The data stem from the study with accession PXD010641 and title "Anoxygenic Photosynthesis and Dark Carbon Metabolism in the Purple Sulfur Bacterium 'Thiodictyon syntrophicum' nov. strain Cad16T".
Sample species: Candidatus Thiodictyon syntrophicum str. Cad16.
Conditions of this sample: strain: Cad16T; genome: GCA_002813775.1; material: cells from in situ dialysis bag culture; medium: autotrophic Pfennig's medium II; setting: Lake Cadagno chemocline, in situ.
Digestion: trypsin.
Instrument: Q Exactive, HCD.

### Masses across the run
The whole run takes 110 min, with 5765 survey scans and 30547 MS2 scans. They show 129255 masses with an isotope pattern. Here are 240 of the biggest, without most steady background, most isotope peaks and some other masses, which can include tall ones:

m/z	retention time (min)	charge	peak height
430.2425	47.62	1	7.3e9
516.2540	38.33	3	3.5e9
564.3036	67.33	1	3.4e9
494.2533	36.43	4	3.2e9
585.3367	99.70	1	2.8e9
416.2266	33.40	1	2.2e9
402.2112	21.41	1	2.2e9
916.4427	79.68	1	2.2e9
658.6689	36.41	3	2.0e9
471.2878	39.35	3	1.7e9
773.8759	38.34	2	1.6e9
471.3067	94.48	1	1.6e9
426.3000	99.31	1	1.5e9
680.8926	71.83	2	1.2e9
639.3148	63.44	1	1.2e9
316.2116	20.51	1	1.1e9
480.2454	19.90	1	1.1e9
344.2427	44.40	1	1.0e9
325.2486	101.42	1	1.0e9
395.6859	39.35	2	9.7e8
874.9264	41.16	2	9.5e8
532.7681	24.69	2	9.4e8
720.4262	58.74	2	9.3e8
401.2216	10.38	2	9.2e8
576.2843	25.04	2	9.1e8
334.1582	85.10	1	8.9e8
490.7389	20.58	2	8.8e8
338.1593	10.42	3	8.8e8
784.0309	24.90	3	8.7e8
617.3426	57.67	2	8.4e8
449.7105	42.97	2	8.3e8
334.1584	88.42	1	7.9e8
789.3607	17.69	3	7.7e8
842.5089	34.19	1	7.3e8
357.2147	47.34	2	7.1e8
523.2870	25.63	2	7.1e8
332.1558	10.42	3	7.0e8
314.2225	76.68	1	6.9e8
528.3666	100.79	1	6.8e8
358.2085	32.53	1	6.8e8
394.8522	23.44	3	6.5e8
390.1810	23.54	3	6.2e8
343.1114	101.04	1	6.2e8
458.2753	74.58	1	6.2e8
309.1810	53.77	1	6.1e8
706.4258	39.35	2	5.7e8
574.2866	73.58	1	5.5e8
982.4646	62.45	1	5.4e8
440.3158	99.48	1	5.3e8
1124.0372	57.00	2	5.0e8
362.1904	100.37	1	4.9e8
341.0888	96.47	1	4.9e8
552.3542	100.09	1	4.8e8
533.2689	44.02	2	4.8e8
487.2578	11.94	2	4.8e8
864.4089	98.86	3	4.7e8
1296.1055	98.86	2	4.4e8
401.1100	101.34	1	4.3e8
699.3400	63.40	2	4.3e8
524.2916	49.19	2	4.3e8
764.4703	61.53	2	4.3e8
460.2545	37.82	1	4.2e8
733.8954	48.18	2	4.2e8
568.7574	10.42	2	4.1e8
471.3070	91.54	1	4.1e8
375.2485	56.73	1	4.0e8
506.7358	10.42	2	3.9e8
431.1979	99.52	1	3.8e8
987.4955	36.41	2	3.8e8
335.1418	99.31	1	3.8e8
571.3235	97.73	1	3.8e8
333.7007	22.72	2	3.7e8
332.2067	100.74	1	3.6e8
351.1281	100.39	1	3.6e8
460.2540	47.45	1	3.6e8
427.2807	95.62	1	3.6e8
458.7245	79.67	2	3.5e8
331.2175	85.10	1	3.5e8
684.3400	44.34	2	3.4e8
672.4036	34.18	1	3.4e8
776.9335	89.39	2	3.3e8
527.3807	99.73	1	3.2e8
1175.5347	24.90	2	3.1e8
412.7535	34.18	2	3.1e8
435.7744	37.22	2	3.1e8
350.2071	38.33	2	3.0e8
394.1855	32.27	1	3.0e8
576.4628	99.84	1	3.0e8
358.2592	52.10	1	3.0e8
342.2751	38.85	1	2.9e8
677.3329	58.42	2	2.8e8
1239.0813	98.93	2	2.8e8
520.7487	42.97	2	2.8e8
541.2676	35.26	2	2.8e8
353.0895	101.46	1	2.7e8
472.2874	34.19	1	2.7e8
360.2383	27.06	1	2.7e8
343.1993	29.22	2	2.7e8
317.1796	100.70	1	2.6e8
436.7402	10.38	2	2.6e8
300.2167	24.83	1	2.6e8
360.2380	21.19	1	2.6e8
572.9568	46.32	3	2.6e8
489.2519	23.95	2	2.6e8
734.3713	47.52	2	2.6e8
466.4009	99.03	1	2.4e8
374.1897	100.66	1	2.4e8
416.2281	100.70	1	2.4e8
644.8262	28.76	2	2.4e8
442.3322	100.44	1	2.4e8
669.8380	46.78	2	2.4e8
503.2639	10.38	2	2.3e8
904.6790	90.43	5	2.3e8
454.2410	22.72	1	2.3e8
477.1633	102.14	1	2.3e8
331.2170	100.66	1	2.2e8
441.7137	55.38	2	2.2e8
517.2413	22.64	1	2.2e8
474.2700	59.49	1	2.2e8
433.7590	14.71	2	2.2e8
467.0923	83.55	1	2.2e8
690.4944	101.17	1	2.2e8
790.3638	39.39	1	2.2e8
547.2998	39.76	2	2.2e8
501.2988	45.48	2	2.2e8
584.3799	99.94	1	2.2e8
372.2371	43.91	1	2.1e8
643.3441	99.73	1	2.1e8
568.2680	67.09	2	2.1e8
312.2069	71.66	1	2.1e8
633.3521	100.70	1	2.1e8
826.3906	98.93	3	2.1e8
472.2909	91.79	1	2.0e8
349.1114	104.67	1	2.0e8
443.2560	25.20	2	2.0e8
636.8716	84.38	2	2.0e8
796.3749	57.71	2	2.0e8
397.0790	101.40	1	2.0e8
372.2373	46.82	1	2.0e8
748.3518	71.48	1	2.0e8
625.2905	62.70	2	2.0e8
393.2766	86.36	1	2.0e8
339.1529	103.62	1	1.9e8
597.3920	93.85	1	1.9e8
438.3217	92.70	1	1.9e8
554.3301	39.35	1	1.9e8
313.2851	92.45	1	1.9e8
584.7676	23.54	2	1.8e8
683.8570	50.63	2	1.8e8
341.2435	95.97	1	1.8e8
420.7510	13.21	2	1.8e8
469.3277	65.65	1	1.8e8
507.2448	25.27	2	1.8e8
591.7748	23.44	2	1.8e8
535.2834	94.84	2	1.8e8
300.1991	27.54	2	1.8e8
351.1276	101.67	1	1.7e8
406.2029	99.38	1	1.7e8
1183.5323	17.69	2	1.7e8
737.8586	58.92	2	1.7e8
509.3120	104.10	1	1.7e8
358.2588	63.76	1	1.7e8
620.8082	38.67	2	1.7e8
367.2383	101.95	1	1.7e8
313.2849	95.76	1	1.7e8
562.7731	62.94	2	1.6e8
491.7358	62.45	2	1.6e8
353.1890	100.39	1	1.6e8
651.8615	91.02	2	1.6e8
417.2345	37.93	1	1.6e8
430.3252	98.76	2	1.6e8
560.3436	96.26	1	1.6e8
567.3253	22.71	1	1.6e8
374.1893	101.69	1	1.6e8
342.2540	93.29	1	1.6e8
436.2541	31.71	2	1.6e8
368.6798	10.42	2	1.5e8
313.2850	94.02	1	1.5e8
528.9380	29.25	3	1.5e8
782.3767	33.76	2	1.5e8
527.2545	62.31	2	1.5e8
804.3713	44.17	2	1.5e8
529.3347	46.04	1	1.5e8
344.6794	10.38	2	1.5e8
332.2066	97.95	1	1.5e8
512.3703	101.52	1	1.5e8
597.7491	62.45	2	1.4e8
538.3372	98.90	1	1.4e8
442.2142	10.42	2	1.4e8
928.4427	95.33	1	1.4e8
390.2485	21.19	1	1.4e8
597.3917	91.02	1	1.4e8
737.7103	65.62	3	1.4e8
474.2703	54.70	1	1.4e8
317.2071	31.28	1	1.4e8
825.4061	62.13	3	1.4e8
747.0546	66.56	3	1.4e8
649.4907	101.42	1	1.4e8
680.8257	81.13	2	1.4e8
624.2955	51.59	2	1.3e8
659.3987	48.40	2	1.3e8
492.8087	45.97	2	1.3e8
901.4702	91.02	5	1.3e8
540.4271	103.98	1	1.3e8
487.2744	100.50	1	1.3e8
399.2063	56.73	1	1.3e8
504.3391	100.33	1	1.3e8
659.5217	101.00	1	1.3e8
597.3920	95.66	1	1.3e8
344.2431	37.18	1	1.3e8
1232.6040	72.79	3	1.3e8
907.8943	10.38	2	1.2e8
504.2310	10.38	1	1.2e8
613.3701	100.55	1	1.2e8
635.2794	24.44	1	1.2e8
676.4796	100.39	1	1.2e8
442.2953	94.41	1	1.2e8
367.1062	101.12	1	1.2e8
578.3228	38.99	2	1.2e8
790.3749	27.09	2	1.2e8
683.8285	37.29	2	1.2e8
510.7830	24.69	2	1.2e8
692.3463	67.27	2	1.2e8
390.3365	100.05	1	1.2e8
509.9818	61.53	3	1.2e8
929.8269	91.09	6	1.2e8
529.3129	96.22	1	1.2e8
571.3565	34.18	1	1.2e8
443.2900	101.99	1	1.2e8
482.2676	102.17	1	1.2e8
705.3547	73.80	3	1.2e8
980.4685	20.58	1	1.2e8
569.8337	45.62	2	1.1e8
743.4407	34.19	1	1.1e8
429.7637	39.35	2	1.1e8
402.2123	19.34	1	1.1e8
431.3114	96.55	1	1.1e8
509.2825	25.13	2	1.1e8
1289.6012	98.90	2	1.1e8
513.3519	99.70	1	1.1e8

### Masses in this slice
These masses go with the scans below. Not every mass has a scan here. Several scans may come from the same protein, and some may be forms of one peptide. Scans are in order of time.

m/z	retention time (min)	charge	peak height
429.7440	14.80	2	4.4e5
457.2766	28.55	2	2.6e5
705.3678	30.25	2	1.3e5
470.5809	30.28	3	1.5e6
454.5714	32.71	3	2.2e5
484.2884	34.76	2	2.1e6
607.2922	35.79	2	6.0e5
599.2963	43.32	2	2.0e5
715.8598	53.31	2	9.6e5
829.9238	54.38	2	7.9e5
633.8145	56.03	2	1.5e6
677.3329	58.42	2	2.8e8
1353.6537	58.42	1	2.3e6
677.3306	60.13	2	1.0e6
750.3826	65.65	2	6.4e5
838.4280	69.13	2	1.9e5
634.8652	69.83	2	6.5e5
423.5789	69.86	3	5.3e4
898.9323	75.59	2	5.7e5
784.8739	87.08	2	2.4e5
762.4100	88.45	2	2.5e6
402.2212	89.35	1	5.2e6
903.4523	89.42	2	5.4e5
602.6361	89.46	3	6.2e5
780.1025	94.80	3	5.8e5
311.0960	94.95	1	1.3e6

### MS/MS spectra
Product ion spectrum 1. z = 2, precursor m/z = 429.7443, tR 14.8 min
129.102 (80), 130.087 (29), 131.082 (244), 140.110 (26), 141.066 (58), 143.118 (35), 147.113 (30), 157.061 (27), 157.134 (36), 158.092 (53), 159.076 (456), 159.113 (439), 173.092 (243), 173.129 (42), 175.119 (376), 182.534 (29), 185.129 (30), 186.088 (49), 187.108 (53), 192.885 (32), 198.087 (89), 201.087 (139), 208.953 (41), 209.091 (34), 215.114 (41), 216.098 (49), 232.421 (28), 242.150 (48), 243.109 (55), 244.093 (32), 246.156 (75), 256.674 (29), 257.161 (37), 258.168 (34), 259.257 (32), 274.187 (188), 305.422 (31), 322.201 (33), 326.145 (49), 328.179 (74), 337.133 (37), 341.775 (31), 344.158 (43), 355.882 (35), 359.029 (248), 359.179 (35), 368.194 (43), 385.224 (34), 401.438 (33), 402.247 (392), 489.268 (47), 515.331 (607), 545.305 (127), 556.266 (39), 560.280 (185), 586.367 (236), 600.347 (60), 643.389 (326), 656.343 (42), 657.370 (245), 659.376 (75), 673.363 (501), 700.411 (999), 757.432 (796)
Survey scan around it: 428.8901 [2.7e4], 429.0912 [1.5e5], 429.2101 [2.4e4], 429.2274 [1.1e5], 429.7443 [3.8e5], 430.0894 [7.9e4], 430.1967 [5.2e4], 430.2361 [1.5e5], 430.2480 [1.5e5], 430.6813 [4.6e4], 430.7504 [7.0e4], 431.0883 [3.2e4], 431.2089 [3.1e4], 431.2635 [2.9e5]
Interpreted peaks:
m/z 175.119: y1 +R
m/z 402.247: y3 +NL
m/z 515.331: y4 +L
m/z 258.168: y4++
m/z 586.367: y5 +A
m/z 700.411: y6 +N
m/z 159.076: b2 +AS
m/z 344.158: b4 +NA
m/z 158.092: y1-NH3
m/z 385.224: y3-NH3
m/z 141.066: b2-H2O
m/z 326.145: b4-H2O
m/z 131.082: a2
m/z 157.134: int. AL-CO
m/z 185.129: int. AL
m/z 186.088: int. NA
Peptide call: ASNALNLR
Posterior probability: 30%
Next best: ASNLANLR, probability 10%
The peaks leave doubt about the order of one residue pair.

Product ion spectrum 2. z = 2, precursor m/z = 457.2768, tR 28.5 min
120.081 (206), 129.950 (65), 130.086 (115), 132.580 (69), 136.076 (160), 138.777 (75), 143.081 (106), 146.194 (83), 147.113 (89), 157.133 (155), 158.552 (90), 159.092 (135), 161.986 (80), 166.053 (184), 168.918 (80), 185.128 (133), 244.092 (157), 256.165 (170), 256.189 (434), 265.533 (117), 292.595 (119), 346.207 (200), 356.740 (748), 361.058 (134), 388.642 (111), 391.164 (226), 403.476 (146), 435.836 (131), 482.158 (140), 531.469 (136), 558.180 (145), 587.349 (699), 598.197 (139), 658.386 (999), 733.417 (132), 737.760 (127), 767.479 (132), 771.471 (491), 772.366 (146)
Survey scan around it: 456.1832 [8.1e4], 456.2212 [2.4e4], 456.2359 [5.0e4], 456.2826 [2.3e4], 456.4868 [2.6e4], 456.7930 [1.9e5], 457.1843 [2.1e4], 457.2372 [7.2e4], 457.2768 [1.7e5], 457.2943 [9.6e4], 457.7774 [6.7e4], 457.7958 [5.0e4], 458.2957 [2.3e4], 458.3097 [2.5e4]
Interpreted peaks:
m/z 147.113: y1 +K
m/z 658.386: y7
m/z 185.128: b2 +LA
m/z 256.165: b3 +A
m/z 130.086: y1-NH3
m/z 157.133: a2
Peptide call: LAAVNAGVAK
Posterior probability: 25%

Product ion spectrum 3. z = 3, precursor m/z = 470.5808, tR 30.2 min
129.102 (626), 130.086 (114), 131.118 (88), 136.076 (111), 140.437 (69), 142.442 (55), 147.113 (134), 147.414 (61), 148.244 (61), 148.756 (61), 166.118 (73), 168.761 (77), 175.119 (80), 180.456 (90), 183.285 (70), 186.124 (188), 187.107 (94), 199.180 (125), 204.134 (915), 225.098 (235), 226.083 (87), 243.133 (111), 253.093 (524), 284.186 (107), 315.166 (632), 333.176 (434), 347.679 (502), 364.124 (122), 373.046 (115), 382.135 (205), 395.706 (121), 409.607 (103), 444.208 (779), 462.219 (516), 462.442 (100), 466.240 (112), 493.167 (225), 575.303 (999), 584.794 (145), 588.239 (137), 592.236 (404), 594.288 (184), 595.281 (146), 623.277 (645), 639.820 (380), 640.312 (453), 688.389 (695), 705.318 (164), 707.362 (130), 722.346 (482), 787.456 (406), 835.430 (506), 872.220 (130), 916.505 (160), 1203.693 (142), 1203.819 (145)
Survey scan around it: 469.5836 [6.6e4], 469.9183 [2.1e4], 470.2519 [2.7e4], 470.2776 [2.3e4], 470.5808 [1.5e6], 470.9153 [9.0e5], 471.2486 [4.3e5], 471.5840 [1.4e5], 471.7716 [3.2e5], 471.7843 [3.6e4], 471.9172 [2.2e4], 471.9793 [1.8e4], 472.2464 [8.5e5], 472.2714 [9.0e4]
Interpreted peaks:
m/z 147.113: y1 +K
m/z 204.134: y2 +G
m/z 333.176: y3 +E
m/z 462.219: y4 +E
m/z 575.303: y5 +I
m/z 688.389: y6 +L
m/z 787.456: y7 +V
m/z 916.505: y8 +E
m/z 584.794: y10++ +DH
m/z 623.277: b5
m/z 722.346: b6 +V
m/z 835.430: b7 +L
m/z 129.102: y1-H2O
m/z 130.086: y1-NH3
m/z 186.124: y2-H2O
m/z 187.107: y2-NH3
m/z 315.166: y3-H2O
m/z 444.208: y4-H2O
m/z 639.820: y11-H2O++
m/z 640.312: y11-NH3++
m/z 705.318: b6-NH3
m/z 595.281: a5
m/z 225.098: int. DH-CO
m/z 243.133: int. IE
m/z 253.093: int. DH
m/z 364.124: int. DHE-H2O
m/z 382.135: int. DHE
Peptide call: LQDHEVLIEEGK
Posterior probability: 99%

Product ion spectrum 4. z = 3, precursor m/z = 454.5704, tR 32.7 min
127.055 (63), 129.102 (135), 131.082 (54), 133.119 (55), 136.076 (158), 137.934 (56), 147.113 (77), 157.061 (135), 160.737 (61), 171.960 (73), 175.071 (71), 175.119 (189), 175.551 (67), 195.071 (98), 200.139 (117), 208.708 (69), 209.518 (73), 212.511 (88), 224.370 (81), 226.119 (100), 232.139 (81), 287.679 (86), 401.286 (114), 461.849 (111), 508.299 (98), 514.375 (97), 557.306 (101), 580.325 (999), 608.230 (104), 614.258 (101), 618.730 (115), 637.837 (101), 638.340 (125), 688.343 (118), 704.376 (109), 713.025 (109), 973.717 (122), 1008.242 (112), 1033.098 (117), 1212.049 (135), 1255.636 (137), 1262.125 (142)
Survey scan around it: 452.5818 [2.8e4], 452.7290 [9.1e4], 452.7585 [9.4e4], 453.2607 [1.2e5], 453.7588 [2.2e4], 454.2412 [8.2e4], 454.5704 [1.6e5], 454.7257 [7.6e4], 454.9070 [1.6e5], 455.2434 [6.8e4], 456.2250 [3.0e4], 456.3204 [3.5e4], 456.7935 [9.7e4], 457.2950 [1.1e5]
Interpreted peaks:
m/z 175.119: y1 +R
m/z 401.286: y3 +IL
m/z 514.375: y4 +L
m/z 508.299: y8++
m/z 580.325: y10++ +GS
m/z 637.837: y11++ +D
m/z 175.071: a2
m/z 638.340: y11++ 13C
Peptide call: SDGSTRDELILR
Posterior probability: 90%

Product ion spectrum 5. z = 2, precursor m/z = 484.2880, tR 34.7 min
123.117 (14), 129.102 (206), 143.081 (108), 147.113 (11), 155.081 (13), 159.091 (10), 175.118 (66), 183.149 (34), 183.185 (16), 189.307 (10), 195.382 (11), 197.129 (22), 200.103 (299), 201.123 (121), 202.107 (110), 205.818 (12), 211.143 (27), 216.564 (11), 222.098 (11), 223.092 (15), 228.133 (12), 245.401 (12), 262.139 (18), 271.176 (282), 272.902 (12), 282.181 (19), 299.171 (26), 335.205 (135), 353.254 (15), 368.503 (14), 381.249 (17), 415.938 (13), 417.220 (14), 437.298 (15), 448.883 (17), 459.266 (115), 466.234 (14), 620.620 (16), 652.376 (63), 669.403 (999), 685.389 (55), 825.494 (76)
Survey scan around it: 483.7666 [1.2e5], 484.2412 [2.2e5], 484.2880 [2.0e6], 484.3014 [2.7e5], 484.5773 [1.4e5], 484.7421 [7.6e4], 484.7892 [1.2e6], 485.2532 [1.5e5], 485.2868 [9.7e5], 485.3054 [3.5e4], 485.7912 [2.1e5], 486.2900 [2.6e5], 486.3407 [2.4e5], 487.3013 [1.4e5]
Interpreted peaks:
m/z 175.118: y1 +R
m/z 459.266: y4 +AVN
m/z 669.403: y6 +PL
m/z 335.205: y6++
m/z 825.494: y8 +GV
m/z 143.081: b2 +AA
m/z 200.103: b3 +G
m/z 299.171: b4 +V
m/z 652.376: y6-NH3
m/z 271.176: a4
m/z 183.149: int. PL-CO
m/z 197.129: int. VP
m/z 211.143: int. PL
m/z 228.133: int. AGV
m/z 282.181: int. PLA
m/z 381.249: int. VPLA
Peptide call: AAGVPLAVNR
Posterior probability: 99%

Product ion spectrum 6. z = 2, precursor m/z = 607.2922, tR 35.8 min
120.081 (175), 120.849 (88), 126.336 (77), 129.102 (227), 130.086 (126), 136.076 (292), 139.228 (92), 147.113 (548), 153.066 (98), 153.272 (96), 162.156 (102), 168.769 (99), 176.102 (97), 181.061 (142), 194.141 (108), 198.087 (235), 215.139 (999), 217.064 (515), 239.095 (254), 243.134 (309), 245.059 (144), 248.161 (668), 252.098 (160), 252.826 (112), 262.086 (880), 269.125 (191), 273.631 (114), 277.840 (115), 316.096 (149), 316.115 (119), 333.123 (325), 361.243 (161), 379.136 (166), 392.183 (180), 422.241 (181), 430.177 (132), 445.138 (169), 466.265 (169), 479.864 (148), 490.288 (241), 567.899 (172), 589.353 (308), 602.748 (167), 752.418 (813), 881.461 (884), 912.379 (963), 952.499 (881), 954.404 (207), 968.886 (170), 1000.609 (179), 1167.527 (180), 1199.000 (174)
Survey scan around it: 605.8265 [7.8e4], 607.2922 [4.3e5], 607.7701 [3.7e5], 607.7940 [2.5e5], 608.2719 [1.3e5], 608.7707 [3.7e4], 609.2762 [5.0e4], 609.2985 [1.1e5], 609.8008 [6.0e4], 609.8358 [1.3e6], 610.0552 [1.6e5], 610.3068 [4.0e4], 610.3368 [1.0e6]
Interpreted peaks:
m/z 147.113: y1 +K
m/z 248.161: y2 +T
m/z 361.243: y3 +L
m/z 490.288: y4 +E
m/z 589.353: y5 +V
m/z 752.418: y6 +Y
m/z 881.461: y7 +E
m/z 952.499: y8 +A
m/z 262.086: b2 +M[Oxidation]N
m/z 333.123: b3 +A
m/z 129.102: y1-H2O
m/z 130.086: y1-NH3
m/z 198.087: b2-CH4SO
m/z 245.059: b2-NH3
m/z 269.125: b3-CH4SO
m/z 316.096: b3-NH3
m/z 445.138: b4-NH3
m/z 215.139: int. LT
m/z 243.134: int. EL
m/z 392.183: int. EYV
m/z 136.076: Imm-Y
Peptide call: M[Oxidation]NAEYVELTK
Posterior probability: 99%

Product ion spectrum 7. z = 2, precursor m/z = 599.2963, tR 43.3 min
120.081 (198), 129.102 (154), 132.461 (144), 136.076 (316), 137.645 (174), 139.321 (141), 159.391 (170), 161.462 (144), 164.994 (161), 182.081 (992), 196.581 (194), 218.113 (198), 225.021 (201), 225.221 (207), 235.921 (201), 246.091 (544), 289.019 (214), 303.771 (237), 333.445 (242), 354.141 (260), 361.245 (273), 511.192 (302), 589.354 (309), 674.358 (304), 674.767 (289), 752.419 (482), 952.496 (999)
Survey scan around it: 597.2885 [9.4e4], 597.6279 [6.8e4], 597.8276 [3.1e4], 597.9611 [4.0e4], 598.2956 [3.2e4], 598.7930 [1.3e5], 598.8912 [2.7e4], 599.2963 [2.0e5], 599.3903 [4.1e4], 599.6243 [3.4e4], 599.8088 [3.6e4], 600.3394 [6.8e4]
Against scan 6, the neutral mass is about 15.99 Da lighter. The peaks in common include that scan's y3, y5, y6 and y8. Moved by the same mass: that scan's b2 to 246.091.
Interpreted peaks:
m/z 361.245: y3 +LTK
m/z 589.354: y5 +VE
m/z 752.419: y6 +Y
m/z 952.496: y8 +AE
m/z 246.091: b2 +MN
m/z 129.102: y1-H2O
m/z 136.076: Imm-Y
Peptide call: MNAEYVELTK
Posterior probability: 90%

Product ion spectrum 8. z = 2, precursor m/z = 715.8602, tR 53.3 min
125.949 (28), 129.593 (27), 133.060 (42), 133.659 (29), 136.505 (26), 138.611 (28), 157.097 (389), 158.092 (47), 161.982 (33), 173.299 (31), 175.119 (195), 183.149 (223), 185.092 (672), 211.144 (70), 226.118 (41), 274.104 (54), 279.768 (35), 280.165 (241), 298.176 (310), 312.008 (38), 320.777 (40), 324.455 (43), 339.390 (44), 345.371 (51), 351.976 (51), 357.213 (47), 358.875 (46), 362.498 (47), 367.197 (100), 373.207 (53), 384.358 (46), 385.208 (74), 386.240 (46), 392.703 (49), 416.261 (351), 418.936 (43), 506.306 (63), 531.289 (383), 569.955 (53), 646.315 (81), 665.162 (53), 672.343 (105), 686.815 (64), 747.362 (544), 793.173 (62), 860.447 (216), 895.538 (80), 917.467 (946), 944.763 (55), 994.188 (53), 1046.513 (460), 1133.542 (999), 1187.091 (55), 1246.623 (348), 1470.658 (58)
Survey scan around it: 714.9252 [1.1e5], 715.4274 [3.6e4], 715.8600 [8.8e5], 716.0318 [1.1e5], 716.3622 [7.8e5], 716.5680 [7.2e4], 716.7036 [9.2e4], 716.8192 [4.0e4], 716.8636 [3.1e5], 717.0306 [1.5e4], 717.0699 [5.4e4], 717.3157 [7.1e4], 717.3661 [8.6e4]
Interpreted peaks:
m/z 175.119: y1 +R
m/z 416.261: y3 +QL
m/z 531.289: y4 +D
m/z 646.315: y5 +D
m/z 747.362: y6 +T
m/z 860.447: y7 +L
m/z 917.467: y8 +G
m/z 1046.513: y9 +E
m/z 1133.542: y10 +S
m/z 1246.623: y11 +L
m/z 672.343: y12++ +P
m/z 185.092: b2 +SP
m/z 298.176: b3 +L
m/z 385.208: b4 +S
m/z 158.092: y1-NH3
m/z 280.165: b3-H2O
m/z 367.197: b4-H2O
m/z 157.097: a2
m/z 357.213: a4
m/z 183.149: int. PL-CO
m/z 211.144: int. PL
m/z 274.104: int. SEG
Peptide call: SPLSEGLTDDQLR
Posterior probability: 99%

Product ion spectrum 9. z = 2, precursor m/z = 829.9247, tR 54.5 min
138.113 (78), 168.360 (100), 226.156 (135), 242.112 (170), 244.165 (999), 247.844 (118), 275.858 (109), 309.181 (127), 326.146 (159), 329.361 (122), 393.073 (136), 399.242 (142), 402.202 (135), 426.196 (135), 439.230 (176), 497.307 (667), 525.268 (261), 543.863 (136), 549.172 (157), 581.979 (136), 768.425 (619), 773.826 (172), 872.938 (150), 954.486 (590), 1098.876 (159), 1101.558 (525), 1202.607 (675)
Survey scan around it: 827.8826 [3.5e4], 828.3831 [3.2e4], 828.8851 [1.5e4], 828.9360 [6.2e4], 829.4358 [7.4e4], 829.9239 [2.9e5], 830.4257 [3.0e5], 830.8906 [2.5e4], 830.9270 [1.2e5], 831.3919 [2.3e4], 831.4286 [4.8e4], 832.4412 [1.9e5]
Interpreted peaks:
m/z 244.165: y2 +PK
m/z 497.307: y5 +PGV
m/z 768.425: y8 +PSS
m/z 954.486: y10 +GE
m/z 1101.558: y11 +F
m/z 1202.607: y12 +T
m/z 226.156: y2-H2O
m/z 326.146: b5-H2O
m/z 439.230: b6-H2O
m/z 242.112: int. SPG
m/z 426.196: int. PSSPG
m/z 525.268: int. PSSPGV
Peptide call: AGSGALTFGEPSSPGVPK
Posterior probability: 90%

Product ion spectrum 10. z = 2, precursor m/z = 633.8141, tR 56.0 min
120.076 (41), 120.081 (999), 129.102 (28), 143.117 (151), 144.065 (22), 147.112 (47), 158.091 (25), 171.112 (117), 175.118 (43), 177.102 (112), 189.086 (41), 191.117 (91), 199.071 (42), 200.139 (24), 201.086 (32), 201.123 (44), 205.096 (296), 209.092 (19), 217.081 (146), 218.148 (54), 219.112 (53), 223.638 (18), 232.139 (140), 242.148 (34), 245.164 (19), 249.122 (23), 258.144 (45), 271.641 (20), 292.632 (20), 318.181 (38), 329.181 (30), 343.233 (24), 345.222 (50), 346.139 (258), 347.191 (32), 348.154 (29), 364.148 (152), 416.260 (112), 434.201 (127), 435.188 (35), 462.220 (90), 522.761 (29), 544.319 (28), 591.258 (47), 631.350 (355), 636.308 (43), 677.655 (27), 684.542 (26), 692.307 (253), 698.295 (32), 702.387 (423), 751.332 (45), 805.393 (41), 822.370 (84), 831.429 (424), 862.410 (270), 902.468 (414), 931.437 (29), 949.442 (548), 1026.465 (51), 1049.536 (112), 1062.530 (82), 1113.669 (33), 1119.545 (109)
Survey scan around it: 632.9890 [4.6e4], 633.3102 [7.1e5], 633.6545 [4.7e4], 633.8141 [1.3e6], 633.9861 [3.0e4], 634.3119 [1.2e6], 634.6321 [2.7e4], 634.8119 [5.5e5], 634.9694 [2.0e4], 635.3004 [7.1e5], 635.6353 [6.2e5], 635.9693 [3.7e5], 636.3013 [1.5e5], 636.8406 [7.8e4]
Interpreted peaks:
m/z 147.112: y1 +K
m/z 218.148: y2 +A
m/z 347.191: y3 +E
m/z 462.220: y4 +D
m/z 591.258: y5 +E
m/z 692.307: y6 +T
m/z 805.393: y7 +L
m/z 862.410: y8 +G
m/z 949.442: y9 +S
m/z 1062.530: y10 +L
m/z 1119.545: y11 +G
m/z 205.096: b2 +FG
m/z 318.181: b3 +L
m/z 129.102: y1-H2O
m/z 200.139: y2-H2O
m/z 201.123: y2-NH3
m/z 329.181: y3-H2O
m/z 931.437: y9-H2O
m/z 522.761: y10-H2O++
m/z 177.102: a2
m/z 143.117: int. GL-CO
m/z 171.112: int. GL
m/z 201.086: int. EA
m/z 258.144: int. GLS
m/z 120.081: Imm-F
Peptide call: FGLSGLTEDEAK
Posterior probability: 99%

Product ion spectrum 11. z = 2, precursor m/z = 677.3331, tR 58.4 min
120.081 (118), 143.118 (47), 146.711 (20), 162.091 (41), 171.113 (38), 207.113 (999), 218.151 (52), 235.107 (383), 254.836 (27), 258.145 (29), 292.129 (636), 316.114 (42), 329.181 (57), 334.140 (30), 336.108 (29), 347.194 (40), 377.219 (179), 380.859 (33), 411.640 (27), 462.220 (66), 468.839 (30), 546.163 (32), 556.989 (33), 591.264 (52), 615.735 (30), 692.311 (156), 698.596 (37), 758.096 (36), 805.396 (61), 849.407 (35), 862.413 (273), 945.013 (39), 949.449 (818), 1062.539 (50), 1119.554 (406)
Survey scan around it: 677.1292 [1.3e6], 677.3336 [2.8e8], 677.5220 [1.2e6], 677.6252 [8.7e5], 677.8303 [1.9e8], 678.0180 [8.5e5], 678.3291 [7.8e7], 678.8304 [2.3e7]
Against scan 10, the neutral mass is about 87.04 Da heavier. Recurring here: that scan's y4, y5, y6, y7, y8, y9, y10 and y11. Moved by the same mass: that scan's b2 to 292.129 (b3 here).
Interpreted peaks:
m/z 218.151: y2 +AK
m/z 347.194: y3 +E
m/z 462.220: y4 +D
m/z 591.264: y5 +E
m/z 692.311: y6 +T
m/z 805.396: y7 +L
m/z 862.413: y8 +G
m/z 949.449: y9 +S
m/z 1062.539: y10 +L
m/z 1119.554: y11 +G
m/z 235.107: b2 +SF
m/z 292.129: b3 +G
m/z 329.181: y3-H2O
m/z 207.113: a2
m/z 143.118: int. GL-CO
m/z 171.113: int. GL
m/z 258.145: int. GLS
m/z 316.114: int. DEA
m/z 120.081: Imm-F
Peptide call: SFGLSGLTEDEAK
Posterior probability: 99%

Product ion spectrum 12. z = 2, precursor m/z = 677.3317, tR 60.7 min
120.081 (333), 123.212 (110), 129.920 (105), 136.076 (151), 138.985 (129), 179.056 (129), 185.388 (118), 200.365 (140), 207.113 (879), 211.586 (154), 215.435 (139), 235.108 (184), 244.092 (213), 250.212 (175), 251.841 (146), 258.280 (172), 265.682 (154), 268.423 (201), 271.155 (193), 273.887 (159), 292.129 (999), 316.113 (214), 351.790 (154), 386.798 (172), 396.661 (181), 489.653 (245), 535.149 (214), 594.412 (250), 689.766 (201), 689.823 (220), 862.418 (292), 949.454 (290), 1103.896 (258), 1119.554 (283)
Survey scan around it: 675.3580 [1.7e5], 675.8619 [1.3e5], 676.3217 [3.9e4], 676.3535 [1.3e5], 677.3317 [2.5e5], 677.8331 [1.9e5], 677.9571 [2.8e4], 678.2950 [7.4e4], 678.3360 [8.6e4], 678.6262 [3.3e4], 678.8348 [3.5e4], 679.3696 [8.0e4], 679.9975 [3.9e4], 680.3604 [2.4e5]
Same precursor as scan 11, but 2 min later. Recurring here: that scan's b2, b3, y8, y9 and y11.
Interpreted peaks:
m/z 862.418: y8
m/z 949.454: y9 +S
m/z 1119.554: y11 +GL
m/z 235.108: b2 +SF
m/z 292.129: b3 +G
m/z 207.113: a2
m/z 316.113: int. DEA
m/z 120.081: Imm-F
Peptide call: SFGLSGLTEDEAK
Posterior probability: 90%

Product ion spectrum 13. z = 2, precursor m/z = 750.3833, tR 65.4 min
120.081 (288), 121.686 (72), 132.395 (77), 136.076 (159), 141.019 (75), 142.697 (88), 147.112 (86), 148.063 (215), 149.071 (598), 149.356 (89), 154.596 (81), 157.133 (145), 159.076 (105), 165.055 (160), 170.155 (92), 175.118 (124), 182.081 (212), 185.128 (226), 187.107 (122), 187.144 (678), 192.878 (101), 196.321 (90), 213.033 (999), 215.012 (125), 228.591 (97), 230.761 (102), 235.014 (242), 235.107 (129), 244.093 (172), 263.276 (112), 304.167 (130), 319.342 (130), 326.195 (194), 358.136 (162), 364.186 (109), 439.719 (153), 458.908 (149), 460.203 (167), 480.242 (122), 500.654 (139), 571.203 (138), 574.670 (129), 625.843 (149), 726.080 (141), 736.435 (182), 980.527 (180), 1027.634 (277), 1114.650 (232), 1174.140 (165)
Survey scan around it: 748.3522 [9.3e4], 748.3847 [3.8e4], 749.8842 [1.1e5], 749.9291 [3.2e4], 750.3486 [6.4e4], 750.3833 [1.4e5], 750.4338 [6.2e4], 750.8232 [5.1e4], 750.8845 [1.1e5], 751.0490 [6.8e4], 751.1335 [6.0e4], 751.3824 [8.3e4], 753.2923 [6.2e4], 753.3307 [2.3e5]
Interpreted peaks: no ion series assigned
Peptide call: unassigned

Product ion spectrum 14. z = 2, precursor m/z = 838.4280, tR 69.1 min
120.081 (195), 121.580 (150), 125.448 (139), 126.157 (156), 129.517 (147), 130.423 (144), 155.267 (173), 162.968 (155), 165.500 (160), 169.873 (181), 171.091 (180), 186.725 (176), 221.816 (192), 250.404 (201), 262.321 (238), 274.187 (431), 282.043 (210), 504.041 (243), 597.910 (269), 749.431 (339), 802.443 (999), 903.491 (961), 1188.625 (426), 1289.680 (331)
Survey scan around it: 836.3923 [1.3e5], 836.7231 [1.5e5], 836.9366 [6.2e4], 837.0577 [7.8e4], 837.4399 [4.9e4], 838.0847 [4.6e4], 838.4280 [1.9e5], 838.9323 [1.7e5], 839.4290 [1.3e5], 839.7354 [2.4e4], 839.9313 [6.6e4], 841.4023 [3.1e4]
Interpreted peaks:
m/z 274.187: y2 +VR
m/z 802.443: y8
m/z 903.491: y9 +T
m/z 1188.625: y12 +GEV
m/z 1289.680: y13 +T
Peptide call: DALSTGEVTATVAADVR
Posterior probability: 90%

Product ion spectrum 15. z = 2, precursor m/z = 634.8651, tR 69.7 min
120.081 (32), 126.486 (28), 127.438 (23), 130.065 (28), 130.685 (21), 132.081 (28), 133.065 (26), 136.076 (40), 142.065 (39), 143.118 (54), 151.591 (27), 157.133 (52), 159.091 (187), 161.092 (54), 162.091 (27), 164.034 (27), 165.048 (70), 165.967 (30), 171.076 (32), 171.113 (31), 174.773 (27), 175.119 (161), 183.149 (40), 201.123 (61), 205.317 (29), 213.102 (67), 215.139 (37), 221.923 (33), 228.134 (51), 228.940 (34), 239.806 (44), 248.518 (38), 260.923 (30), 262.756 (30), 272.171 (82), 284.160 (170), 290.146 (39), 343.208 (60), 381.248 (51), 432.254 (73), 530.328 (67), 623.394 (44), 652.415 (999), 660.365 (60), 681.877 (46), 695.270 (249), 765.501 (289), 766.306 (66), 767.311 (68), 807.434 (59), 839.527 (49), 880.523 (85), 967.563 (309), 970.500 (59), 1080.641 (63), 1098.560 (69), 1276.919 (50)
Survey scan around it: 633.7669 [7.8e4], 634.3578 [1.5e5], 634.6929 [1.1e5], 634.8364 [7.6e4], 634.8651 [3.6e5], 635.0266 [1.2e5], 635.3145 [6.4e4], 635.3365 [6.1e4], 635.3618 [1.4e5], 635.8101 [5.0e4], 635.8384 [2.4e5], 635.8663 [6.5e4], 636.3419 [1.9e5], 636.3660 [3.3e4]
Interpreted peaks:
m/z 175.119: y1 +R
m/z 272.171: y2 +P
m/z 343.208: y3 +A
m/z 652.415: y6 +PVL
m/z 765.501: y7 +I
m/z 880.523: y8 +D
m/z 967.563: y9 +S
m/z 1080.641: y10 +L
m/z 432.254: y8-NH3++
m/z 171.076: b2-H2O
m/z 284.160: b3-H2O
m/z 161.092: a2
m/z 201.123: int. SL
m/z 381.248: int. PVLA
Peptide call: TSLSDIPVLAPR
Posterior probability: 99%

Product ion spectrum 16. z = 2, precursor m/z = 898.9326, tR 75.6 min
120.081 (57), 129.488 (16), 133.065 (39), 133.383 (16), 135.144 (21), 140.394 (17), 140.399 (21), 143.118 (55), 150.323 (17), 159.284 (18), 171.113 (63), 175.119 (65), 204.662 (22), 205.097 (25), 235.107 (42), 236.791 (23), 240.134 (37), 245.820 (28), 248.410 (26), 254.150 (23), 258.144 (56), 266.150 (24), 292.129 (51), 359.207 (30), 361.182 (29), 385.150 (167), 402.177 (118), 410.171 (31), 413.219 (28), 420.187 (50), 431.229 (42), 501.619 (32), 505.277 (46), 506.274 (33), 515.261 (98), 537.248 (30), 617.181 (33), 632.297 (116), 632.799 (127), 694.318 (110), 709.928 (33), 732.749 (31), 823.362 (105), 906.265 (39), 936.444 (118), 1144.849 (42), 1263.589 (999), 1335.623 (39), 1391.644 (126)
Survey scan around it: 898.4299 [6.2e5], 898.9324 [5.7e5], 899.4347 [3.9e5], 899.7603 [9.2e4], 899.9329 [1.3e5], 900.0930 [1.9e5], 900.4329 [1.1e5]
Interpreted peaks:
m/z 175.119: y1 +R
m/z 361.182: y3 +AD
m/z 694.318: y6 +TTM
m/z 823.362: y7 +E
m/z 936.444: y8 +L
m/z 1263.589: y11 +PTE
m/z 632.297: y11++
m/z 1391.644: y13 +GA
m/z 171.113: b2 +GL
m/z 258.144: b3 +S
m/z 240.134: b3-H2O
m/z 515.261: b6-H2O
m/z 143.118: a2
m/z 205.097: int. FG
m/z 235.107: int. SF
m/z 292.129: int. SFG
m/z 120.081: Imm-F
m/z 632.799: y11++ 13C
Peptide call: GLSFGAPTELETTMADR at M+1
Posterior probability: 99%

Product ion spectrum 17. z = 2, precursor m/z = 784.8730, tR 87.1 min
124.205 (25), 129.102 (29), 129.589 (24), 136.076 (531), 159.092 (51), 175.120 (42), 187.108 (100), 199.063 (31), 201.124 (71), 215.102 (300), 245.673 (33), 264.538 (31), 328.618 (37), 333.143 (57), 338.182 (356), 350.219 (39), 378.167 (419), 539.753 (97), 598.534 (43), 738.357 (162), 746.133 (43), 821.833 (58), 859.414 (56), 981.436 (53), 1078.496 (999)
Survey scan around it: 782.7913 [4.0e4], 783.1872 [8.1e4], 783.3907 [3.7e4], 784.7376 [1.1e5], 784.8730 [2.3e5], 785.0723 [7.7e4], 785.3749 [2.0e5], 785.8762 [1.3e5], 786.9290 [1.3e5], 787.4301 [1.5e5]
Interpreted peaks:
m/z 175.120: y1 +R
m/z 338.182: y2 +Y
m/z 738.357: y5 +WVD
m/z 981.436: y8 +AGD
m/z 1078.496: y9 +P
m/z 539.753: y9++
m/z 215.102: b2 +DV
m/z 378.167: b3 +Y
m/z 187.108: a2
m/z 136.076: Imm-Y
m/z 159.092: Imm-W
Peptide call: DVYLPAGDWVDYR
Posterior probability: 99%

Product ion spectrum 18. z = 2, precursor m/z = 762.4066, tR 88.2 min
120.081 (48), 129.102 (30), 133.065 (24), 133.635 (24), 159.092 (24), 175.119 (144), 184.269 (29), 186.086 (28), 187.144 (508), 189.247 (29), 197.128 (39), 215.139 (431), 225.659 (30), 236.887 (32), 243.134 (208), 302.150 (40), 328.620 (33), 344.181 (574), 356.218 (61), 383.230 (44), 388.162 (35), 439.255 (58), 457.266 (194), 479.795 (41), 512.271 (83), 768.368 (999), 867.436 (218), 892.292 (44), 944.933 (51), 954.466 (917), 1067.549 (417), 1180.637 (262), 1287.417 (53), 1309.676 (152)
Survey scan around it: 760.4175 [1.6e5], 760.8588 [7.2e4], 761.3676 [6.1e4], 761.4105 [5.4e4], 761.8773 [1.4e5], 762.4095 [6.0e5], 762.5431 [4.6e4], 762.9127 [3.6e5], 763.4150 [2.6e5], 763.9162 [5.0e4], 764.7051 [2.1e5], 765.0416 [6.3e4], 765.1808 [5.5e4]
Interpreted peaks:
m/z 175.119: y1 +R
m/z 768.368: y6
m/z 867.436: y7 +V
m/z 954.466: y8 +S
m/z 1067.549: y9 +I
m/z 1180.637: y10 +L
m/z 1309.676: y11 +E
m/z 215.139: b2 +TL
m/z 344.181: b3 +E
m/z 457.266: b4 +L
m/z 197.128: b2-H2O
m/z 439.255: b4-H2O
m/z 187.144: a2
m/z 243.134: int. LE
m/z 302.150: int. PGF
m/z 356.218: int. LEL
m/z 120.081: Imm-F
Peptide call: TLELISVPGFYER
Posterior probability: 99%

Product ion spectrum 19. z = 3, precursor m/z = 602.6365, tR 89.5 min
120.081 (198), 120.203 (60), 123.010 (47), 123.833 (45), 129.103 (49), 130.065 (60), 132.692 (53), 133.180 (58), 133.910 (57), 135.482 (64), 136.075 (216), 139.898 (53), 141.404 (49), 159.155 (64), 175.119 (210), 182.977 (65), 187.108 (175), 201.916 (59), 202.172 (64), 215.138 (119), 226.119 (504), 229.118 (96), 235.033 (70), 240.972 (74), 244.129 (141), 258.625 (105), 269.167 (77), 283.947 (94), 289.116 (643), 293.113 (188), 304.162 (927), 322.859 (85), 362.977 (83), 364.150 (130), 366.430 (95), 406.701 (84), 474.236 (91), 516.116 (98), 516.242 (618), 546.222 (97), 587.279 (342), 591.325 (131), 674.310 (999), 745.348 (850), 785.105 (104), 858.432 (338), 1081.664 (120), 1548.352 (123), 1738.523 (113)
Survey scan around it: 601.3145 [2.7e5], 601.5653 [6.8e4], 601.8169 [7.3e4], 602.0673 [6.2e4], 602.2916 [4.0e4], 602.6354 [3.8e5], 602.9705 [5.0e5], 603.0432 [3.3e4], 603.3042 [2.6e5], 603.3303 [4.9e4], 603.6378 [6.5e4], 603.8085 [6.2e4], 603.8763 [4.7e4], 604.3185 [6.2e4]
Interpreted peaks:
m/z 175.119: y1 +R
m/z 304.162: y2 +E
m/z 516.242: y4 +PD
m/z 258.625: y4++
m/z 587.279: y5 +A
m/z 674.310: y6 +S
m/z 745.348: y7 +A
m/z 858.432: y8 +L
m/z 244.129: b3 +GSV
m/z 226.119: b3-H2O
m/z 187.108: int. SV
m/z 229.118: int. VE
m/z 293.113: int. YE
m/z 364.150: int. YEA
m/z 136.075: Imm-Y
Peptide call: GSVVELYEALASAPDER
Posterior probability: 99%

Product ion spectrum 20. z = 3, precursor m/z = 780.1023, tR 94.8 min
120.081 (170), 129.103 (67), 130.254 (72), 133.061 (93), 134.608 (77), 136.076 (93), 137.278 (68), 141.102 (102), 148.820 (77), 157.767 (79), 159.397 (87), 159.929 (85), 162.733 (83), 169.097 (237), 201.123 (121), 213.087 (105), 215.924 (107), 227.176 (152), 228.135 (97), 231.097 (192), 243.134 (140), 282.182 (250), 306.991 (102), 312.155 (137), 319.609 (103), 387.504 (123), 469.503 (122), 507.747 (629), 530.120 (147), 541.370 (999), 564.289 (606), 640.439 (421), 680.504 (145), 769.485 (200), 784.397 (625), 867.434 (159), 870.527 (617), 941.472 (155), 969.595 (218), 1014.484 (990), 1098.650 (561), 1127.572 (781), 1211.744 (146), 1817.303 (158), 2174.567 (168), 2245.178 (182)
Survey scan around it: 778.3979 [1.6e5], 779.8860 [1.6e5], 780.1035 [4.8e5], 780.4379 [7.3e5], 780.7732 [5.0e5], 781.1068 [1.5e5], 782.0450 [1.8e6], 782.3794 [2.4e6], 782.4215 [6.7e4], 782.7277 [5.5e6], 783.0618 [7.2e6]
Interpreted peaks:
m/z 541.370: y5
m/z 640.439: y6 +V
m/z 769.485: y7 +E
m/z 870.527: y8 +T
m/z 969.595: y9 +V
m/z 1098.650: y10 +E
m/z 1211.744: y11 +I
m/z 784.397: b7
m/z 1014.484: b9 +TE
m/z 507.747: b9++
m/z 1127.572: b10 +L
m/z 564.289: b10++
m/z 129.103: y1-H2O
m/z 867.434: b8-H2O
m/z 141.102: int. PA-CO
m/z 169.097: int. PA
m/z 201.123: int. VT
m/z 213.087: int. TE-H2O
m/z 227.176: int. LI
m/z 231.097: int. TE
m/z 243.134: int. EL
m/z 282.182: int. PAI
Peptide call: NERGDIVTELIEVTEVPAILK
Posterior probability: 90%

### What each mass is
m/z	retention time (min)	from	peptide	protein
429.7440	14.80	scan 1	ASNALNLR (only a guess)	-
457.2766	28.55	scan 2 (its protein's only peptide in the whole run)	LAAVNAGVAK (only a guess)	TVP38/TMEM64 family membrane protein (A0A2K8UH10), if the peptide is right (rests on one peptide)
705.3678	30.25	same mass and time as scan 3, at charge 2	LQDHEVLIEEGK	Crp/Fnr family transcriptional regulator (A0A2K8UH51)
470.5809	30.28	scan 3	LQDHEVLIEEGK	Crp/Fnr family transcriptional regulator (A0A2K8UH51)
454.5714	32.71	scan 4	SDGSTRDELILR	CBM20 domain-containing protein (A0A2K8U964)
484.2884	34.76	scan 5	AAGVPLAVNR	hemL
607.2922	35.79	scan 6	M[Oxidation]NAEYVELTK	Crp/Fnr family transcriptional regulator (A0A2K8UH51)
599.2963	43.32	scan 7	MNAEYVELTK	Crp/Fnr family transcriptional regulator (A0A2K8UH51)
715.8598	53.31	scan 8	SPLSEGLTDDQLR	Crp/Fnr family transcriptional regulator (A0A2K8UH51)
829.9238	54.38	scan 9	AGSGALTFGEPSSPGVPK	hemL
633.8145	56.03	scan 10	FGLSGLTEDEAK	Light-harvesting protein (A0A2K8UJN5)
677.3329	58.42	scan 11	SFGLSGLTEDEAK	Light-harvesting protein (A0A2K8UJN5)
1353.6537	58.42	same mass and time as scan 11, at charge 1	SFGLSGLTEDEAK	Light-harvesting protein (A0A2K8UJN5)
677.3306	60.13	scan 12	SFGLSGLTEDEAK	Light-harvesting protein (A0A2K8UJN5)
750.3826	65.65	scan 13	unknown	-
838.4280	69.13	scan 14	DALSTGEVTATVAADVR	HupH hydrogenase expression protein C-terminal domain-containing protein (A0A2K8U7I0)
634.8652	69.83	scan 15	TSLSDIPVLAPR	HupH hydrogenase expression protein C-terminal domain-containing protein (A0A2K8U7I0)
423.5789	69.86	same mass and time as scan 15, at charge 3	TSLSDIPVLAPR	HupH hydrogenase expression protein C-terminal domain-containing protein (A0A2K8U7I0)
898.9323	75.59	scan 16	GLSFGAPTELETTMADR at M+1	hemL
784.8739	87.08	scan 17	DVYLPAGDWVDYR	CBM20 domain-containing protein (A0A2K8U964)
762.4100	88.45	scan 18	TLELISVPGFYER	hemL
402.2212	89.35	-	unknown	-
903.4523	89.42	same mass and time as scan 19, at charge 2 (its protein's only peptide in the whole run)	GSVVELYEALASAPDER	DUF1640 domain-containing protein (A0A2K8U276) (rests on one peptide)
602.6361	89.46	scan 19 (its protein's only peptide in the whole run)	GSVVELYEALASAPDER	DUF1640 domain-containing protein (A0A2K8U276) (rests on one peptide)
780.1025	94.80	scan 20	NERGDIVTELIEVTEVPAILK	HupH hydrogenase expression protein C-terminal domain-containing protein (A0A2K8U7I0)
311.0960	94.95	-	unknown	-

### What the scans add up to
- Scans 3, 6, 7 and 8: 3 peptides of Crp/Fnr family transcriptional regulator (THSYN_18825, A0A2K8UH51, Candidatus Thiodictyon). These scans cover residues 13-25, 36-47 and 143-152 of its 161 residues.
- Scans 4 and 17: 2 peptides of CBM20 domain-containing protein (THSYN_15015, A0A2K8U964, Candidatus Thiodictyon). These scans cover residues 719-731 and 783-794 of its 1135 residues.
- Scans 5, 9, 16 and 18: 4 peptides of Glutamate-1-semialdehyde 2,1-aminomutase (hemL, A0A2K8U3L3, Candidatus Thiodictyon). These scans cover residues 82-98, 153-170, 311-323 and 341-350 of its 428 residues.
- Scans 10, 11 and 12: 2 peptides of Light-harvesting protein (THSYN_31140, A0A2K8UJN5, Candidatus Thiodictyon). These scans cover residues 6-18 of its 49 residues.
- Scans 14, 15 and 20: 3 peptides of HupH hydrogenase expression protein C-terminal domain-containing protein (THSYN_11595, A0A2K8U7I0, Candidatus Thiodictyon). These scans cover residues 2-13, 65-81 and 99-119 of its 149 residues.